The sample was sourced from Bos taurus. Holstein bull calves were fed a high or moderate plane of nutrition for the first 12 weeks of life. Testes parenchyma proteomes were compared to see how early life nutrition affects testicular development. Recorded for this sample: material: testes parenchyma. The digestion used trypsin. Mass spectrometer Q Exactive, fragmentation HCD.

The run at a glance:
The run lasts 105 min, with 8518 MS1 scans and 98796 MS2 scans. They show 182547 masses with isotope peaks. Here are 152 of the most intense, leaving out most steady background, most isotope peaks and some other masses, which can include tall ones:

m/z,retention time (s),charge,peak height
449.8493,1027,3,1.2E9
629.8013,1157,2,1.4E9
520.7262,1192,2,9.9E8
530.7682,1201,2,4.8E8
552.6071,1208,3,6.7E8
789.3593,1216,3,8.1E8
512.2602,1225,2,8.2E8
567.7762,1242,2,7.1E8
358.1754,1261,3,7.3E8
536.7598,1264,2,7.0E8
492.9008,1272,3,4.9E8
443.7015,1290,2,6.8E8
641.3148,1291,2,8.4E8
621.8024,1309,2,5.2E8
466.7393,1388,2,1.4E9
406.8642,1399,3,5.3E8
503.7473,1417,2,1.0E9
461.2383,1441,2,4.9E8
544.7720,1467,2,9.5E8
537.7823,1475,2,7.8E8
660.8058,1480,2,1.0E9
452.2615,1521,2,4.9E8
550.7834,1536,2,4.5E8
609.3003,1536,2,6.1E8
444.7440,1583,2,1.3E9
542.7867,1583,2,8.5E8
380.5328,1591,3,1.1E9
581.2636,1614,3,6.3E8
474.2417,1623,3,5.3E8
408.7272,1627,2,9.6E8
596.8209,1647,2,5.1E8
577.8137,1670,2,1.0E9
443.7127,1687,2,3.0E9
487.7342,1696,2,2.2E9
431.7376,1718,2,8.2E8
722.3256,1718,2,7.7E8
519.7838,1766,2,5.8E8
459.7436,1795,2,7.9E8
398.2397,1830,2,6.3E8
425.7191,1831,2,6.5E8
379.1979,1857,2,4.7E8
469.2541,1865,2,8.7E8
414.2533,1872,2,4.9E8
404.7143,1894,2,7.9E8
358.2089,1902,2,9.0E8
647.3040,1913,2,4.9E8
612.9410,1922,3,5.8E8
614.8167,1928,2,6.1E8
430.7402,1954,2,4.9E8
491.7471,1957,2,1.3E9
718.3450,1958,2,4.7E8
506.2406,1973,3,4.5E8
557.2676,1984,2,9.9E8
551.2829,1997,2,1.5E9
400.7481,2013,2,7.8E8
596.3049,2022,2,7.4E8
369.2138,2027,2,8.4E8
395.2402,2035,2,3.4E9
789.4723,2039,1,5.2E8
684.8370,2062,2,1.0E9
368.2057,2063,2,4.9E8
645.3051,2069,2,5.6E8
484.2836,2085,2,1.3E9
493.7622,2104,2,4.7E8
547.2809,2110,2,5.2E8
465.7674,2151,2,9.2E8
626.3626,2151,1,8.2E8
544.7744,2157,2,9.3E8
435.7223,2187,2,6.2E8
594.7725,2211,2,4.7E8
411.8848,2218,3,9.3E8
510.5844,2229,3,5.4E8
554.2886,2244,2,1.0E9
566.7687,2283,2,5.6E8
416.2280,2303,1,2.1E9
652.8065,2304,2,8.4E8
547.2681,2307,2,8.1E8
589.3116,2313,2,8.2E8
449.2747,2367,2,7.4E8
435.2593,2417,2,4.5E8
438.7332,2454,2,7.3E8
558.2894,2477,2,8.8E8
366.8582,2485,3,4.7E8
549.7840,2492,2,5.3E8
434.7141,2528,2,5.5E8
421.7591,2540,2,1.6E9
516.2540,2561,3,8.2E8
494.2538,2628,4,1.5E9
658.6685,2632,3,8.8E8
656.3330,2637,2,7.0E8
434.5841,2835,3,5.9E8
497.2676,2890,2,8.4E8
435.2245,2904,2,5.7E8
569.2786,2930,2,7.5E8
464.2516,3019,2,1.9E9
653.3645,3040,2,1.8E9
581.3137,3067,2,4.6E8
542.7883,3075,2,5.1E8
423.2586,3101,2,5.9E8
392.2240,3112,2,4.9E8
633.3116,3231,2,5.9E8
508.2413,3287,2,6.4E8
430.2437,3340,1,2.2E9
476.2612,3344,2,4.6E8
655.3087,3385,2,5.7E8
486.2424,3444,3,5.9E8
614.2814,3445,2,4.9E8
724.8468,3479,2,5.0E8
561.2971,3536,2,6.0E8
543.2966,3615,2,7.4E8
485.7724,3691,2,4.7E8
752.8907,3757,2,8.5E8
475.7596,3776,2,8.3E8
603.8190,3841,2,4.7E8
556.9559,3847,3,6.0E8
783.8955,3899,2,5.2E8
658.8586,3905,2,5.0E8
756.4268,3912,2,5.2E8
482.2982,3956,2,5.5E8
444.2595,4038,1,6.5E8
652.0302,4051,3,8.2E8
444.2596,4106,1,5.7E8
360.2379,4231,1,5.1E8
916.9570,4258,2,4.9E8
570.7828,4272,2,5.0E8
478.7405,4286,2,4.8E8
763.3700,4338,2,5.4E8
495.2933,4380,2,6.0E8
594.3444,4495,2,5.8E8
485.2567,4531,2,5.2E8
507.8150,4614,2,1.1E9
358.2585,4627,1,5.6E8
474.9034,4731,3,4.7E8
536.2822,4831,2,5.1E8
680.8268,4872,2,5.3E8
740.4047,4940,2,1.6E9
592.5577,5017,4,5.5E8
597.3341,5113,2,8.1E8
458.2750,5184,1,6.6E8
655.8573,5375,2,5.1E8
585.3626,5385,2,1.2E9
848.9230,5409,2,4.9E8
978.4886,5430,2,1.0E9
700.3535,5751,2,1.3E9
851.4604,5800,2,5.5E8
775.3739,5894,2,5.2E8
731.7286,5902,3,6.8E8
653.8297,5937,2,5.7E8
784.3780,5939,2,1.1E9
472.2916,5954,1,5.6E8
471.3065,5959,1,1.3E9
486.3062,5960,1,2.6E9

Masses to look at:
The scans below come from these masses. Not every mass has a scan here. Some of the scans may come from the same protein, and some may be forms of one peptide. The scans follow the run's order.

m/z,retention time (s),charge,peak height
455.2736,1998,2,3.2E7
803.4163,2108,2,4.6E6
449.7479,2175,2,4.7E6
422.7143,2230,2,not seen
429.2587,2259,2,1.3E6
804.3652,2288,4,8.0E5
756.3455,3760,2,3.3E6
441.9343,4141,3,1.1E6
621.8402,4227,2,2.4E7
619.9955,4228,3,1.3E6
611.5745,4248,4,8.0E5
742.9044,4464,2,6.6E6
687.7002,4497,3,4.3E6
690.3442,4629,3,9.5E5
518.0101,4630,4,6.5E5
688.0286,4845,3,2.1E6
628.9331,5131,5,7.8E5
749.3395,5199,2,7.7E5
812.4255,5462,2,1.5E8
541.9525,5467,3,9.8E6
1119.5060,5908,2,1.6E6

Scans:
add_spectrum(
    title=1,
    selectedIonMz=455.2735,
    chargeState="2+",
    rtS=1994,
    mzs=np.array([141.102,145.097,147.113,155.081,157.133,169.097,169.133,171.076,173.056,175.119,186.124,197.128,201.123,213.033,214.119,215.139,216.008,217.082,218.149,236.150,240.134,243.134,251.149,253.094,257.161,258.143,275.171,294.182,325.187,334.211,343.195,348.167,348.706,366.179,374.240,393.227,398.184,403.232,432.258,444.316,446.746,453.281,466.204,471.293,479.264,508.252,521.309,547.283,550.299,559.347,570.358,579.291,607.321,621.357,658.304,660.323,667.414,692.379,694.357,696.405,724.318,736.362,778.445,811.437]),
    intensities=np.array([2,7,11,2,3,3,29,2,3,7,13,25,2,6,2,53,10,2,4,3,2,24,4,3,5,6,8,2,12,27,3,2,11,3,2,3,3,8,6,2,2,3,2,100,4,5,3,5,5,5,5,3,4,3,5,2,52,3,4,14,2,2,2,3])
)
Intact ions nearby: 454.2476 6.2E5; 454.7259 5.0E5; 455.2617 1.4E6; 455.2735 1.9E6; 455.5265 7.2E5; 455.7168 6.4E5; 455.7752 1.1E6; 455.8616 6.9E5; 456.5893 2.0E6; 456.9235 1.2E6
Match: LEPVPVQK
How sure: 99%
Interpreted peaks:
147.113	y1
169.133	int. PV-CO
197.128	int. PV
215.139	a2
236.150	y4(2+)
243.134	b2
257.161	y2-H2O
258.143	y2-NH3
275.171	y2
294.182	int. PVP
325.187	int. PVQ
334.211	y6(2+)
374.240	y3
453.281	y4-H2O
471.293	y4
521.309	int. PVPVQ
570.358	y5
667.414	y6
778.445	y7-H2O
Likely interfering peptide: NVHDLLAK [z=2] - b2 214.119, y2 218.149, y4 444.316, b4 466.204, y5 559.347, b5 579.291, y6 696.405

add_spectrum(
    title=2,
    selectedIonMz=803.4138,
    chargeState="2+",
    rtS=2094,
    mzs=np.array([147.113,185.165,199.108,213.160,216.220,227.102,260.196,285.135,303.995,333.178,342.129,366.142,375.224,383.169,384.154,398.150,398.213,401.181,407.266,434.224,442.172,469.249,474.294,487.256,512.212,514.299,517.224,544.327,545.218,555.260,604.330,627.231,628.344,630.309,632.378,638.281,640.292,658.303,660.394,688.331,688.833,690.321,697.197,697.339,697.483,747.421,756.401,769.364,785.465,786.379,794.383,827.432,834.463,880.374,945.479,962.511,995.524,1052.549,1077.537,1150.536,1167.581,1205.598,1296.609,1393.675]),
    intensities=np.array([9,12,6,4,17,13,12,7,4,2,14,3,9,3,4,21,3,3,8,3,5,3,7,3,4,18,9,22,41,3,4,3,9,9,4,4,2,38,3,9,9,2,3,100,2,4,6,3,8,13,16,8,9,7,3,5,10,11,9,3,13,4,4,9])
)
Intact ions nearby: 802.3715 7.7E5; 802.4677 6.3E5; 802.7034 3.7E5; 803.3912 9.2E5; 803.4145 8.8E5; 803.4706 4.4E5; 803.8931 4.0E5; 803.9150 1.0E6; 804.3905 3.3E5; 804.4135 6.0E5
Match: VIPEDGPAAQNPGNVK
How sure: 99%
Interpreted peaks:
147.113	y1
185.165	a2
213.160	b2
342.129	int. PED
383.169	int. NPGN
514.299	y5
628.344	y6
640.292	y13-NH3(2+)
688.331	y14-H2O(2+)
688.833	y14-NH3(2+)
697.339	y14(2+)
756.401	y7
827.432	y8
995.524	y10
1052.549	y11
1150.536	y12-NH3
1167.581	y12
1296.609	y13
1393.675	y14

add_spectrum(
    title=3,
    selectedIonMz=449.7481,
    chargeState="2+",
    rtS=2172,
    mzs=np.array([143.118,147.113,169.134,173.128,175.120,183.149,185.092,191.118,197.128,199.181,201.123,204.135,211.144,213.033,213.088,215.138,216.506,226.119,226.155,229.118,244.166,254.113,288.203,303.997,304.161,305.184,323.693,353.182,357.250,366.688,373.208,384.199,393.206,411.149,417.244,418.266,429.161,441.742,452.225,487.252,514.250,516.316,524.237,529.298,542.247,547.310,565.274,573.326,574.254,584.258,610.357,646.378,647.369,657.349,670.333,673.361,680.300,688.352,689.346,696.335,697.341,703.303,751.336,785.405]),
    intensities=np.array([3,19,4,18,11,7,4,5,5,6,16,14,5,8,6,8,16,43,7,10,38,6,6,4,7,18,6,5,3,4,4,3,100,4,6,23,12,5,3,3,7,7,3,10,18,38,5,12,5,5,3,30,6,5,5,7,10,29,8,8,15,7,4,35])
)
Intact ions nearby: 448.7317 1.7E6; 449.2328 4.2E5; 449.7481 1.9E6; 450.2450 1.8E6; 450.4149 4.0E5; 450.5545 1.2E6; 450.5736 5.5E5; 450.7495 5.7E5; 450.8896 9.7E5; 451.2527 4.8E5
Match: LPDSEIPK
How sure: 99%
Interpreted peaks:
147.113	y1
183.149	a2
211.144	b2
226.155	y2-H2O
244.166	y2
357.250	y3
384.199	y7-H2O(2+)
393.206	y7(2+)
429.161	int. PDSE
514.250	a5
524.237	b5-H2O
542.247	b5
573.326	y5
688.352	y6
785.405	y7

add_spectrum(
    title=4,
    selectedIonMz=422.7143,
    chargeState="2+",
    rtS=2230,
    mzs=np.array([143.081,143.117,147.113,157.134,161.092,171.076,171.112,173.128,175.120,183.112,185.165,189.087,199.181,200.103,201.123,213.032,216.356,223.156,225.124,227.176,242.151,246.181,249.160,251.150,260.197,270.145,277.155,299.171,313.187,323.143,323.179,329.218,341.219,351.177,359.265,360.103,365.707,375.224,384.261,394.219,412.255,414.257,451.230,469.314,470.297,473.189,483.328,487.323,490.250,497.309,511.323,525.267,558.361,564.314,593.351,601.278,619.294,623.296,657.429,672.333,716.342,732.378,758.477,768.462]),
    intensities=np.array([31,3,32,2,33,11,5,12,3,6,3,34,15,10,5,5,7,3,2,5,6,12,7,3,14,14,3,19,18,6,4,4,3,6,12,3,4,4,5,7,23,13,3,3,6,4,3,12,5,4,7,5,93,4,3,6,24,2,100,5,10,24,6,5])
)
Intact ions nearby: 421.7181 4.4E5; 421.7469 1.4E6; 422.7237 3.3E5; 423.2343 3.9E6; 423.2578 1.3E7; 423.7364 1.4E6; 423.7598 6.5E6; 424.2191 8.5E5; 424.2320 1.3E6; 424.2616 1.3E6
Match: ATFSGFSK
How sure: 90%
Interpreted peaks:
147.113	y1
525.267	y5
672.333	y6
Likely interfering peptide: STVAQLVK [z=2] - b2 189.087, y2 246.181, y3 359.265, y4 487.323, y5 558.361, y6 657.429, y7 758.477

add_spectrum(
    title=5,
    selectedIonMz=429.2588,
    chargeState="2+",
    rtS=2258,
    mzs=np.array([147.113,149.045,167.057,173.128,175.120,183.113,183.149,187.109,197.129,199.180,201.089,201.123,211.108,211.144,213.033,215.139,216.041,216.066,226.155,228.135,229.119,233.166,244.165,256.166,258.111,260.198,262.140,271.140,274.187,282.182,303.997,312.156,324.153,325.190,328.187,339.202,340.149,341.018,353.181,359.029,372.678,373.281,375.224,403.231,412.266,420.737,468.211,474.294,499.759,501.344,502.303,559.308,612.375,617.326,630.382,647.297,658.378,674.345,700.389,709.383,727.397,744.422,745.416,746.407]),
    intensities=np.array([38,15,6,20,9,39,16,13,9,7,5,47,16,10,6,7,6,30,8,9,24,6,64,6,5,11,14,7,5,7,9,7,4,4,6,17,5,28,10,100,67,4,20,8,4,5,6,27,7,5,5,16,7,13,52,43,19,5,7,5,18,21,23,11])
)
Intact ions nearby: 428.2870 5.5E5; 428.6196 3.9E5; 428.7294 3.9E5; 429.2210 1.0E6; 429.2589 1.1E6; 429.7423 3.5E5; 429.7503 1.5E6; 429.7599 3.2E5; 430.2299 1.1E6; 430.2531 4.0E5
Match: LNGVVLDK
How sure: 99%
Interpreted peaks:
147.113	y1
211.108	b2-NH3
228.135	b2
256.166	int. GVV
262.140	y2
271.140	int. NGV
328.187	int. VLD
375.224	y3
474.294	y4
612.375	y6-H2O
630.382	y6
727.397	y7-NH3
744.422	y7

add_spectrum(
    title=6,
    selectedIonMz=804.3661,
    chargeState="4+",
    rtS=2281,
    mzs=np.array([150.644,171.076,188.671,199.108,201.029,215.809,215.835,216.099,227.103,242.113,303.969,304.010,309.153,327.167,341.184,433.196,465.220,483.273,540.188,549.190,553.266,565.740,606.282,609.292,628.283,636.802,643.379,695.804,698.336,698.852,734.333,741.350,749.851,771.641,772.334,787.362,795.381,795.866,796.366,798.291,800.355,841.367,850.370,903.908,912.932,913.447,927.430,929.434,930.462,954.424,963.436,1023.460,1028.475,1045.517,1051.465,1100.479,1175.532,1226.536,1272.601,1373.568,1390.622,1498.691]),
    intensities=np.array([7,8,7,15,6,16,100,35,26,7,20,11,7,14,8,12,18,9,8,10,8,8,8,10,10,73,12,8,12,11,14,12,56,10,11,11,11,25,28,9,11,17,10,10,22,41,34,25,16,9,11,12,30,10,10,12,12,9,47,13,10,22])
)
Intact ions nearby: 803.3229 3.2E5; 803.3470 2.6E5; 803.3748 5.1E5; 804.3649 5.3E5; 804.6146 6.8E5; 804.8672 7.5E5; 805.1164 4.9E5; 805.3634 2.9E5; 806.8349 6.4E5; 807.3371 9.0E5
Match: TNSDSALHQSTM[+15.9949]TPTQPEPFTGGSQDAHQK
How sure: 90%
Interpreted peaks:
199.108	int. TP
216.099	b2
227.103	int. PE
327.167	int. PTQ
483.273	y4
553.266	int. PTQPE
628.283	y12-NH3(2+)
636.802	y12(2+)
695.804	b13(2+)
741.350	y14-NH3(2+)
749.851	y14(2+)
795.381	y7-H2O
796.366	y7-NH3
850.370	b16-NH3(2+)
912.932	y17(2+)
927.430	y9
954.424	b9
1023.460	b29(3+)
1028.475	y10
1175.532	y11
1272.601	y12
1373.568	b13-NH3
1390.622	y26-NH3(2+)
1498.691	y14

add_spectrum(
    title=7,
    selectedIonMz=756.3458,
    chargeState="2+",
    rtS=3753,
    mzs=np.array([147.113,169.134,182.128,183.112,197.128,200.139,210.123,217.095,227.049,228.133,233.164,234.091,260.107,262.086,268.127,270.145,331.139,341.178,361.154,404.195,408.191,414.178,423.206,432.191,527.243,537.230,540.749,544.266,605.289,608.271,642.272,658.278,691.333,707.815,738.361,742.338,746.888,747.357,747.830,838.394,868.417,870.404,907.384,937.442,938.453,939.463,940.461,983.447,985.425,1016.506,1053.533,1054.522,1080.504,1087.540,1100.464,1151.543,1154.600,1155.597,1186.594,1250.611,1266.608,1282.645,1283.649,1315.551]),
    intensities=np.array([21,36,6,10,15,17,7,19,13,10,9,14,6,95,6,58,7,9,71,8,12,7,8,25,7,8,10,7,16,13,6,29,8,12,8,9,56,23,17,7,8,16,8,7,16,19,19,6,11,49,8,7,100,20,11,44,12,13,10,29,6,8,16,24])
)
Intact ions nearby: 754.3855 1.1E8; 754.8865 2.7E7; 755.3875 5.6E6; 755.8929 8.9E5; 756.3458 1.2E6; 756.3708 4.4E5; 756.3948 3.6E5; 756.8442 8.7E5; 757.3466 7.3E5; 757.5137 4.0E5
Match: TC[+57.0215]VAPDIFAENM[+15.9949]K
How sure: 99%
Interpreted peaks:
147.113	y1
234.091	a2
260.107	int. C[+57.0215]V
262.086	b2
361.154	b3
404.195	a4
408.191	y3
414.178	b4-H2O
432.191	b4
537.230	y4
608.271	y5
747.830	prec-NH3(2+)
868.417	y7
983.447	y8
1016.506	y9-CH4SO
1080.504	y9
1087.540	y10-CH4SO
1151.543	y10
1250.611	y11

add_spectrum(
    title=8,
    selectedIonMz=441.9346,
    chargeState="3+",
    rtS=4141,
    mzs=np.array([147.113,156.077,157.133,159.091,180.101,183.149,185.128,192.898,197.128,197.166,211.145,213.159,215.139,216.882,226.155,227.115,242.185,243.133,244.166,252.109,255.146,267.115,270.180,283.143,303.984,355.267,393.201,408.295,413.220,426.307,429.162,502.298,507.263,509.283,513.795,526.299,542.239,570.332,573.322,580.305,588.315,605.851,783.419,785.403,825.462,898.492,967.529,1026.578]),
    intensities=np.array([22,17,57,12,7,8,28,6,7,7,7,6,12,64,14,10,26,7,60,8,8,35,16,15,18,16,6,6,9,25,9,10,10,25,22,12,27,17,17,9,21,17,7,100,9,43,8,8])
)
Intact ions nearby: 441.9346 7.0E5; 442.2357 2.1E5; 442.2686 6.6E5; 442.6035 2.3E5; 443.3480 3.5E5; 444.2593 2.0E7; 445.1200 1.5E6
Compared with scan 3, this peptide measures about 425.30 Da heavier. The peaks in common include scan 3's y1, y2, y5, y7 and y7(2+). Moved by the same mass: that scan's b5 to 967.529 (b9 here).
Match: LAIKLPDSEIPK
How sure: 99%
Interpreted peaks:
147.113	y1
157.133	a2
183.149	int. LP-CO
185.128	b2
211.145	int. LP
215.139	int. EI-CO
226.155	y2-H2O
242.185	int. IK
243.133	int. EI
244.166	y2
355.267	int. IKL
393.201	y7(2+)
408.295	b4-H2O
426.307	b4
429.162	int. PDSE
513.795	y9(2+)
570.332	y10(2+)
573.322	y5
605.851	y11(2+)
785.403	y7
898.492	y8
967.529	b9
1026.578	y9

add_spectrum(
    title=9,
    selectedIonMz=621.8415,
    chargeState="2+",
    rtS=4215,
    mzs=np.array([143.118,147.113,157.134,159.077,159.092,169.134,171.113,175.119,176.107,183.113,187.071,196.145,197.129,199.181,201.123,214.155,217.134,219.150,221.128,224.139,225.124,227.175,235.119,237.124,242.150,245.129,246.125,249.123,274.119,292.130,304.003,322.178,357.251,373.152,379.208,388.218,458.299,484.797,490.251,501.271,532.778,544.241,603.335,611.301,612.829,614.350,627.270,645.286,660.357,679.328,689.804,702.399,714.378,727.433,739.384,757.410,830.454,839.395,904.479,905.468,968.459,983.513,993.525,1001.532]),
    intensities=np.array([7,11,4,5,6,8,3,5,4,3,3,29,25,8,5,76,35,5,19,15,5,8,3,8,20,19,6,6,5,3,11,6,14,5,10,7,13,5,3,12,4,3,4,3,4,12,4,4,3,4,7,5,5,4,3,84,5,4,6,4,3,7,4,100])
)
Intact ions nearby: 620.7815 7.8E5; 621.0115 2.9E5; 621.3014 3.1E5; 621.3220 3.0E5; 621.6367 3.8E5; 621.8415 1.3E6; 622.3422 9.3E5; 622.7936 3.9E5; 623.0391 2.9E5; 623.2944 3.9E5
Match: QIPFPSDTPLK
How sure: 99%
Interpreted peaks:
147.113	y1
214.155	a2
217.134	int. PF-CO
224.139	b2-H2O
225.124	b2-NH3
242.150	b2
245.129	int. PF
322.178	b3-NH3
357.251	y3
379.208	y7(2+)
458.299	y4
501.271	y9(2+)
544.241	int. PFPSD
611.301	int. PSDTPL
645.286	int. PFPSDT
660.357	y6
757.410	y7
904.479	y8
983.513	y9-H2O
1001.532	y9

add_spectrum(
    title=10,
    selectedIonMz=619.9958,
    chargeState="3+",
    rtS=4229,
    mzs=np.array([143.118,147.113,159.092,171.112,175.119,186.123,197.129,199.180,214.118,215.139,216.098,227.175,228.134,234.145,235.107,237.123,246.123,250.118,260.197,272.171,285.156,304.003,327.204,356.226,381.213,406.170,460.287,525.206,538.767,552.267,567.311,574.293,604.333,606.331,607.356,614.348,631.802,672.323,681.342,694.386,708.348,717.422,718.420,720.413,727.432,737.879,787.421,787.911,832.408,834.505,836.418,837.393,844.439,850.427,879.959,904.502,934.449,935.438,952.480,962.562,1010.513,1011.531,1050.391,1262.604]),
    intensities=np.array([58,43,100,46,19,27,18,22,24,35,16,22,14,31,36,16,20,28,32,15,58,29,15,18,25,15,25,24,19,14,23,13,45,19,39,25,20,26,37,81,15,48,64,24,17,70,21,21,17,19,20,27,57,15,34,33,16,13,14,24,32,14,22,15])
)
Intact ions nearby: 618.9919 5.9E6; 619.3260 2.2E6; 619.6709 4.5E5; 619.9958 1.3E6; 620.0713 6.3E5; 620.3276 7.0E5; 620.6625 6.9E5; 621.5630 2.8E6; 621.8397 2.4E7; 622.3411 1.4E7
Match: VANVIVDHSLQDSVFSK
How sure: 99%
Interpreted peaks:
143.118	a2
147.113	y1
171.112	b2
234.145	y2
285.156	b3
327.204	int. NVI
381.213	y3
567.311	y5
574.293	y10(2+)
631.802	y11(2+)
672.323	y12-H2O(2+)
681.342	y12(2+)
694.386	b7-NH3
737.879	y13(2+)
787.421	y14(2+)
844.439	y15(2+)
879.959	y16(2+)
1010.513	y9
1262.604	y11

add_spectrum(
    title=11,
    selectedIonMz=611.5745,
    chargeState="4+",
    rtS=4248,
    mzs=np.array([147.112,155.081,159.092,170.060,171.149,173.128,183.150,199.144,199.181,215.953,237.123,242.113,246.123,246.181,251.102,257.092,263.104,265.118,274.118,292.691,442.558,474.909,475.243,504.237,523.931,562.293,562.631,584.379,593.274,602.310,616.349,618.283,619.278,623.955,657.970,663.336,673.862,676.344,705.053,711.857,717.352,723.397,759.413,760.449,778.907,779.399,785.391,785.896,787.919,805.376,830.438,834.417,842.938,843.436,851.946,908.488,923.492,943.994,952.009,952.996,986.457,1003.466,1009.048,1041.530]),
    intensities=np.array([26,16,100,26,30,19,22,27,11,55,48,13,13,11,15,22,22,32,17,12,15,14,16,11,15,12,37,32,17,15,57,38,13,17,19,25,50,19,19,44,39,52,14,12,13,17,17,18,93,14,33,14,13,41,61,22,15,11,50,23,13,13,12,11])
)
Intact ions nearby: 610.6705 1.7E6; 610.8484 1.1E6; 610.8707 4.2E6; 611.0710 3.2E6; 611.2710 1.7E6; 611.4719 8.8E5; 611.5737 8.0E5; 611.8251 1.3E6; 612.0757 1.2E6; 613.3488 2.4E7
Match: WSGPLSLQEVDERPQHPLQVK
How sure: 99%
Interpreted peaks:
147.112	y1
155.081	int. GP
159.092	imm W
242.113	int. SGP
246.123	a2
246.181	y2
274.118	b2
292.691	y5(2+)
584.379	y5
616.349	y10(2+)
673.862	y11(2+)
705.053	y18(3+)
723.397	y12(2+)
778.907	y13-H2O(2+)
779.399	y13-NH3(2+)
787.919	y13(2+)
842.938	y14-H2O(2+)
843.436	y14-NH3(2+)
851.946	y14(2+)
908.488	y15(2+)
952.009	y16(2+)
Likely interfering peptide: VVVAENFDEIVNNENK [z=3] - b2 199.144, y4 504.237, y5 618.283, y6 717.352, y7 830.438, b9 1003.466

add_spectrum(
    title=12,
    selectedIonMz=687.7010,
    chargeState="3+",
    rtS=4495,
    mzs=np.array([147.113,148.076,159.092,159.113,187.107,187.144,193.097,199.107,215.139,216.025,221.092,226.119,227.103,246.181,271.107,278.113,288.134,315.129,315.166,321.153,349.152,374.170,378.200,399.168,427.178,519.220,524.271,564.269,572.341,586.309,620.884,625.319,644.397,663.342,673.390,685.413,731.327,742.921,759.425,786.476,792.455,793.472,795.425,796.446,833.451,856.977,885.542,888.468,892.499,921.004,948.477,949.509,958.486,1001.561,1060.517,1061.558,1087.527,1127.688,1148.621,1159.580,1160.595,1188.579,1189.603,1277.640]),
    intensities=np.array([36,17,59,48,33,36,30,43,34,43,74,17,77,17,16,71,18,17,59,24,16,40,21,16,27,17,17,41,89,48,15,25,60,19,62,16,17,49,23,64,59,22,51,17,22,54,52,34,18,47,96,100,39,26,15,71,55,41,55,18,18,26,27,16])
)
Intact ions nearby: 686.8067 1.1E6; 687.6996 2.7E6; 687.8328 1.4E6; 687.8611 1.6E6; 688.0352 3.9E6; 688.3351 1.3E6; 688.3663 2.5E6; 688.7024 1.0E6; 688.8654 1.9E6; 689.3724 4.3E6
Match: YGGAEVDELGK[+57.0215]VLTPTQVK
How sure: 75%
Interpreted peaks:
147.113	y1
193.097	a2
221.092	b2
246.181	y2
278.113	b3
315.129	int. GGAE
349.152	b4
572.341	y5
620.884	y11(2+)
673.390	y6
685.413	y12(2+)
742.921	y13(2+)
786.476	y7
792.455	y14(2+)
856.977	y15(2+)
885.542	y8
892.499	y16(2+)
921.004	y17(2+)
949.509	y18(2+)
1127.688	y10

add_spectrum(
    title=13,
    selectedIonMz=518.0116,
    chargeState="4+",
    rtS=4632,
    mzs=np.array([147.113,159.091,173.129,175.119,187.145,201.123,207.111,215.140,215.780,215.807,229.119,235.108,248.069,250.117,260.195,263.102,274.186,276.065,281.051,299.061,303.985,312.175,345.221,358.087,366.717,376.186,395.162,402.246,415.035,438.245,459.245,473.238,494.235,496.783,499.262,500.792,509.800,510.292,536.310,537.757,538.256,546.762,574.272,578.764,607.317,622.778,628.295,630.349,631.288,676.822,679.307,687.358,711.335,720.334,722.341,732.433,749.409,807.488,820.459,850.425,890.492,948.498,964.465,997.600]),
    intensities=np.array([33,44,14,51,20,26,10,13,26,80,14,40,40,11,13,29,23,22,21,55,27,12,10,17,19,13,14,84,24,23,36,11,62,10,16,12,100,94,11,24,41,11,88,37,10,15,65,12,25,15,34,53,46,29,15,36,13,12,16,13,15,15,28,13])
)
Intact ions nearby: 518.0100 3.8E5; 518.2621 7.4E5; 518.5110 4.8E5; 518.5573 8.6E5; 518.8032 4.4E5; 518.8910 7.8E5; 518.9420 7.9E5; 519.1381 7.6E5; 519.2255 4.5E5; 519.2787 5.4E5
Match: DFIWGHREDVPSLDGAVR
How sure: 99%
Interpreted peaks:
159.091	imm W
175.119	y1
235.108	a2
263.102	b2
274.186	y2
345.221	y3
376.186	b3
402.246	y4
499.262	y5-H2O
578.764	b9(2+)
628.295	b10(2+)
630.349	y6
676.822	b11(2+)
711.335	b12-H2O(2+)
720.334	b12(2+)

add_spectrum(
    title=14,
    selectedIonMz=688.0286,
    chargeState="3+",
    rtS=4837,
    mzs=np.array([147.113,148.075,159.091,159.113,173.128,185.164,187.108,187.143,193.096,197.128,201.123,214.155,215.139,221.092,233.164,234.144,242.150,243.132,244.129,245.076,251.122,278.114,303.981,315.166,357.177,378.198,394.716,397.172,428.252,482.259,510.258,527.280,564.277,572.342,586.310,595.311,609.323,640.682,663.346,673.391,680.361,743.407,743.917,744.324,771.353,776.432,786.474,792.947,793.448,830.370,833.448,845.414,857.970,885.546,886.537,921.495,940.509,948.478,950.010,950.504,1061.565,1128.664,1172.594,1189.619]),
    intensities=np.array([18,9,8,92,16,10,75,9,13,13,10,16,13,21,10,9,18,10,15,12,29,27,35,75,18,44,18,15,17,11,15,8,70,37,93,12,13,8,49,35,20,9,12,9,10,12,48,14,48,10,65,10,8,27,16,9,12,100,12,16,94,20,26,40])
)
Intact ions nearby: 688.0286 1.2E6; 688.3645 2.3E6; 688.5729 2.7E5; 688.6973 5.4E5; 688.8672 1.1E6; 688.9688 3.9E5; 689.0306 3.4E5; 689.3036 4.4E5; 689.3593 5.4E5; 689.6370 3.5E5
Match: YGGAEVDELGK[+58.0055]VLTPTQVK
How sure: 75%
Interpreted peaks:
147.113	y1
193.096	a2
221.092	b2
278.114	b3
572.342	y5
673.391	y6
743.407	y13(2+)
786.474	y7
792.947	y14(2+)
885.546	y8
921.495	y17(2+)
950.010	y18(2+)
950.504	y18(2+) iso1
1128.664	y10

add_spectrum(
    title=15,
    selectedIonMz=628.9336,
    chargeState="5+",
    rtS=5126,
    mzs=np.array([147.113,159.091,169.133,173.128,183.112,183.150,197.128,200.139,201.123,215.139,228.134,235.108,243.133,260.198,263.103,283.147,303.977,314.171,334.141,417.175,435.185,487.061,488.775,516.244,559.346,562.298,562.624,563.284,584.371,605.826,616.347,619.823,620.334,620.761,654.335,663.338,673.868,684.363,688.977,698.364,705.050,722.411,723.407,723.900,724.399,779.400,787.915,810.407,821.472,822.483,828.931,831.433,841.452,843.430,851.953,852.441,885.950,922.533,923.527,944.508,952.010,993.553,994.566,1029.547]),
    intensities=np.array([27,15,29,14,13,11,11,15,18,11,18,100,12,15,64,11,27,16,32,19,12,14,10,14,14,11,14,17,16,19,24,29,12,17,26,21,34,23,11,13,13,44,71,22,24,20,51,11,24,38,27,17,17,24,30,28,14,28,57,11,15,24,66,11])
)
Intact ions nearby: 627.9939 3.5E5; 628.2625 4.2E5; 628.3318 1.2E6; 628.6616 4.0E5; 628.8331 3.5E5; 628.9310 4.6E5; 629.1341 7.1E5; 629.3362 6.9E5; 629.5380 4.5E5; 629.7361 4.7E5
Against scan 11, the neutral mass is about 697.36 Da heavier. Recurring here: scan 11's y5, y10(2+), y11(2+), y12(2+), y13(2+), y14(2+), y16(2+) and y18(3+).
Match: PVDLSK[+58.0055]WSGPLSLQEVDERPQHPLQVK
How sure: 70%
Interpreted peaks:
147.113	y1
159.091	imm W
169.133	a2
197.128	b2
563.284	b10(2+)
584.371	y5
616.347	y10(2+)
619.823	b11(2+)
654.335	b12-H2O(2+)
663.338	b12(2+)
673.868	y11(2+)
698.364	b6
705.050	y18(3+)
723.407	y12(2+)
779.400	y13-NH3(2+)
787.915	y13(2+)
843.430	y14-NH3(2+)
851.953	y14(2+)
952.010	y16(2+)

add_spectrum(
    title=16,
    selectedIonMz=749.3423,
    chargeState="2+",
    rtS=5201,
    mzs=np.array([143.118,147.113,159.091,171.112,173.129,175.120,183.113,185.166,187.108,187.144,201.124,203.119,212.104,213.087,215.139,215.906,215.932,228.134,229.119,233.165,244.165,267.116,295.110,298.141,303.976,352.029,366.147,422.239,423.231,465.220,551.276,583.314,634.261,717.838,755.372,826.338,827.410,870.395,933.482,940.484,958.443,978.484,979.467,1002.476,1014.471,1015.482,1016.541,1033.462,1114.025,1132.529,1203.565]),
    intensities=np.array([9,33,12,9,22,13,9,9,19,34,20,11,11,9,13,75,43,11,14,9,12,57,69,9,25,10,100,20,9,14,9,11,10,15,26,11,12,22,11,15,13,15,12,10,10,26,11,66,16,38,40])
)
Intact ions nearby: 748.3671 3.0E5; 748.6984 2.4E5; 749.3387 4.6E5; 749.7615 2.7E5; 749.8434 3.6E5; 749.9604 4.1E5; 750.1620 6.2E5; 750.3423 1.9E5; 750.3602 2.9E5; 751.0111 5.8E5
Match: M[+15.9949]FAVYDGFEGFAK
How sure: 99%
Interpreted peaks:
143.118	int. AV-CO
147.113	y1
171.112	int. AV
201.124	y2-NH3
267.116	a2
295.110	b2
366.147	b3
422.239	y4
465.220	b4
551.276	y5
755.372	y7
870.395	y8
1033.462	y9
1132.529	y10
1203.565	y11

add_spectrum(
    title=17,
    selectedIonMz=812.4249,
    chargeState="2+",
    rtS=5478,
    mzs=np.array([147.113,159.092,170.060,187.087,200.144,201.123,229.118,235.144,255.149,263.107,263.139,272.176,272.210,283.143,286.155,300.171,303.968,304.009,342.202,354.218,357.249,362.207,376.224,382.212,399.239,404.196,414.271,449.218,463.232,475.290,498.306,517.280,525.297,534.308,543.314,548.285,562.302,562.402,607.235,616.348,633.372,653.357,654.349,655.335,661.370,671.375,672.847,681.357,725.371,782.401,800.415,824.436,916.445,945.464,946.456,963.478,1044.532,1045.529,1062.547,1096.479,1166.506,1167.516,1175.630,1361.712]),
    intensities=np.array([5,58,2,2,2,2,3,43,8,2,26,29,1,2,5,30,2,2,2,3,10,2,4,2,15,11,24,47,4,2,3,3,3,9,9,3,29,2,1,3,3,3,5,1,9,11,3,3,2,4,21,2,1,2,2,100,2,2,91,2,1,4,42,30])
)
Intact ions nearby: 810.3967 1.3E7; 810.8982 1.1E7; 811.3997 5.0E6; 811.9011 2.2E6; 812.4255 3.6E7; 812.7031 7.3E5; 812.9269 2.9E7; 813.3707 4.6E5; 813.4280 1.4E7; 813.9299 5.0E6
Match: YVWLVYEQEGPLK
How sure: 99%
Interpreted peaks:
147.113	y1
159.092	imm W
235.144	a2
263.139	b2
272.176	int. WL-CO
286.155	int. VW
300.171	int. WL
357.249	y3
376.224	int. LVY
399.239	int. VWL
414.271	y4
449.218	b3
498.306	int. VWLV
534.308	a4
543.314	y5
562.302	b4
633.372	a5
653.357	y6-H2O
654.349	y6-NH3
661.370	b5
671.375	y6
672.847	y11-NH3(2+)
681.357	y11(2+)
782.401	y7-H2O
800.415	y7
824.436	b6
945.464	y8-H2O
946.456	y8-NH3
963.478	y8
1044.532	y9-H2O
1045.529	y9-NH3
1062.547	y9
1175.630	y10
1361.712	y11

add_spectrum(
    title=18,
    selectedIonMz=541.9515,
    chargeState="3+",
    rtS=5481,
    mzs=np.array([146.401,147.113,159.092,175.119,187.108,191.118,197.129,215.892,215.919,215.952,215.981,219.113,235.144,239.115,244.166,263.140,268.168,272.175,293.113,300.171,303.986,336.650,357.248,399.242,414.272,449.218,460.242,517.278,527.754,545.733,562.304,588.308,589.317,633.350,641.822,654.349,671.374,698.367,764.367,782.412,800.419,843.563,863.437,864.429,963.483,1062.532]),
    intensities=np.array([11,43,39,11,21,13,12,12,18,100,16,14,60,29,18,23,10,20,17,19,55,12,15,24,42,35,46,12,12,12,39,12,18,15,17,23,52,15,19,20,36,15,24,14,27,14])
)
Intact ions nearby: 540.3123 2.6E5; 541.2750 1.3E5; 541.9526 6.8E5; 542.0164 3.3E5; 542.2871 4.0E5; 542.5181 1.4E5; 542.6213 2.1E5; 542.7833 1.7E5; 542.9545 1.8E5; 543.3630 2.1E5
The same neutral mass as scan 17, in a different charge state and at about the same time. Recurring here: that scan's b3, b4, y1, y3, y4, y6, y7 and y8.
Match: YVWLVYEQEGPLK
How sure: 99%
Interpreted peaks:
147.113	y1
159.092	imm W
235.144	a2
263.140	b2
268.168	int. GPL
272.175	int. WL-CO
293.113	int. YE
300.171	int. WL
357.248	y3
399.242	int. VWL
414.272	y4
449.218	b3
562.304	b4
654.349	y6-NH3
671.374	y6
782.412	y7-H2O
800.419	y7
963.483	y8

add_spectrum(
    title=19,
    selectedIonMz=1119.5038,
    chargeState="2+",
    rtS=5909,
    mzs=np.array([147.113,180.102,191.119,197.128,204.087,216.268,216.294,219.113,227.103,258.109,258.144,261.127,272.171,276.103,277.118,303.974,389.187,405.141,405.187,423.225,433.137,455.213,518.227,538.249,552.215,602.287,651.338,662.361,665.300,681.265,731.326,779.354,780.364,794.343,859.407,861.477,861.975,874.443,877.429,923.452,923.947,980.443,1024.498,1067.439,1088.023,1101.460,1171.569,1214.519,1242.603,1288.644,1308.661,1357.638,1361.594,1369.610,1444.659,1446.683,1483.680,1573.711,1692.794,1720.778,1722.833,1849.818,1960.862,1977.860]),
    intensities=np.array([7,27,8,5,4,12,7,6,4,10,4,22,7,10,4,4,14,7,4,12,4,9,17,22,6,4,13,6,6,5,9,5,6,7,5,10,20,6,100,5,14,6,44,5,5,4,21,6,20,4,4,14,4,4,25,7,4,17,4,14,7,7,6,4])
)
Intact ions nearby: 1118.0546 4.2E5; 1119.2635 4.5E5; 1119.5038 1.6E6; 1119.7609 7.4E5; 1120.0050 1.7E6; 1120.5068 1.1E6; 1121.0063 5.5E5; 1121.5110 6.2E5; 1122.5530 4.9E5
Match: IM[+15.9949]QEFESDAFFPEIDFEK
How sure: 99%
Interpreted peaks:
147.113	y1
191.119	int. AF-CO
197.128	b2-CH4SO
219.113	int. AF
227.103	int. PE
258.109	int. QE
258.144	y2-H2O
261.127	b2
276.103	int. M[+15.9949]Q
277.118	int. EF
389.187	b3
423.225	y3
455.213	int. PEID
518.227	b4
538.249	y4
552.215	int. M[+15.9949]QEF
602.287	int. PEIDF
651.338	y5
665.300	b5
731.326	int. PEIDFE
794.343	b6
859.407	y7-H2O
877.429	y7
980.443	y16-H2O(2+)
1024.498	y8
1067.439	b9
1171.569	y9
1214.519	b10
1242.603	y10
1357.638	y11
1361.594	b11
1444.659	y12
1573.711	y13
1720.778	y14
1849.818	y15
1960.862	y16-NH3
1977.860	y16

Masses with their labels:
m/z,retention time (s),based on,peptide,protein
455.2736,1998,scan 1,LEPVPVQK,PDLIM5
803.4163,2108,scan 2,VIPEDGPAAQNPGNVK,OGDH
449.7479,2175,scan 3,LPDSEIPK,PFKP
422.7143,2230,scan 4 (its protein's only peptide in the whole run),ATFSGFSK,ETS1 (rests on one peptide)
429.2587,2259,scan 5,LNGVVLDK,SLC12A7
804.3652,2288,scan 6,TNSDSALHQSTM[+15.9949]TPTQPEPFTGGSQDAHQK,CRTC1
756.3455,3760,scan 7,TC[+57.0215]VAPDIFAENM[+15.9949]K,HMGCS1
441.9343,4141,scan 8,LAIKLPDSEIPK,PFKP
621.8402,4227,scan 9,QIPFPSDTPLK,AIMP1
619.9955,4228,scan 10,VANVIVDHSLQDSVFSK,MIF4GD
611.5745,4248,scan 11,WSGPLSLQEVDERPQHPLQVK,PEBP1
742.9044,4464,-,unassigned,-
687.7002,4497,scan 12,YGGAEVDELGK[+57.0215]VLTPTQVK (uncertain),"PEBP1, if the peptide is right"
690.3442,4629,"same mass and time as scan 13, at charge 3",DFIWGHREDVPSLDGAVR,pofut2
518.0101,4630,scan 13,DFIWGHREDVPSLDGAVR,pofut2
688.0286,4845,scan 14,YGGAEVDELGK[+58.0055]VLTPTQVK (uncertain),"PEBP1, if the peptide is right"
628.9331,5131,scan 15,PVDLSK[+58.0055]WSGPLSLQEVDERPQHPLQVK (uncertain),"PEBP1, if the peptide is right"
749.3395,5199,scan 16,M[+15.9949]FAVYDGFEGFAK,PFKP
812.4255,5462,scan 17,YVWLVYEQEGPLK,PEBP1
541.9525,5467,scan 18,YVWLVYEQEGPLK,PEBP1
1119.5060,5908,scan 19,IM[+15.9949]QEFESDAFFPEIDFEK,DHFR

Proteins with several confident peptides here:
- Scans 3, 8 and 16: 3 peptides of ATP-dependent 6-phosphofructokinase (PFKP, E1BCW3). These scans cover residues 516-527 and 562-574 of its 909 residues.
- Scans 11, 17 and 18: 2 peptides of Phosphatidylethanolamine-binding protein 1 (PEBP1, P13696). These scans cover residues 8-28 and 120-132 of its 187 residues. Scans 12, 14 and 15 may belong here too.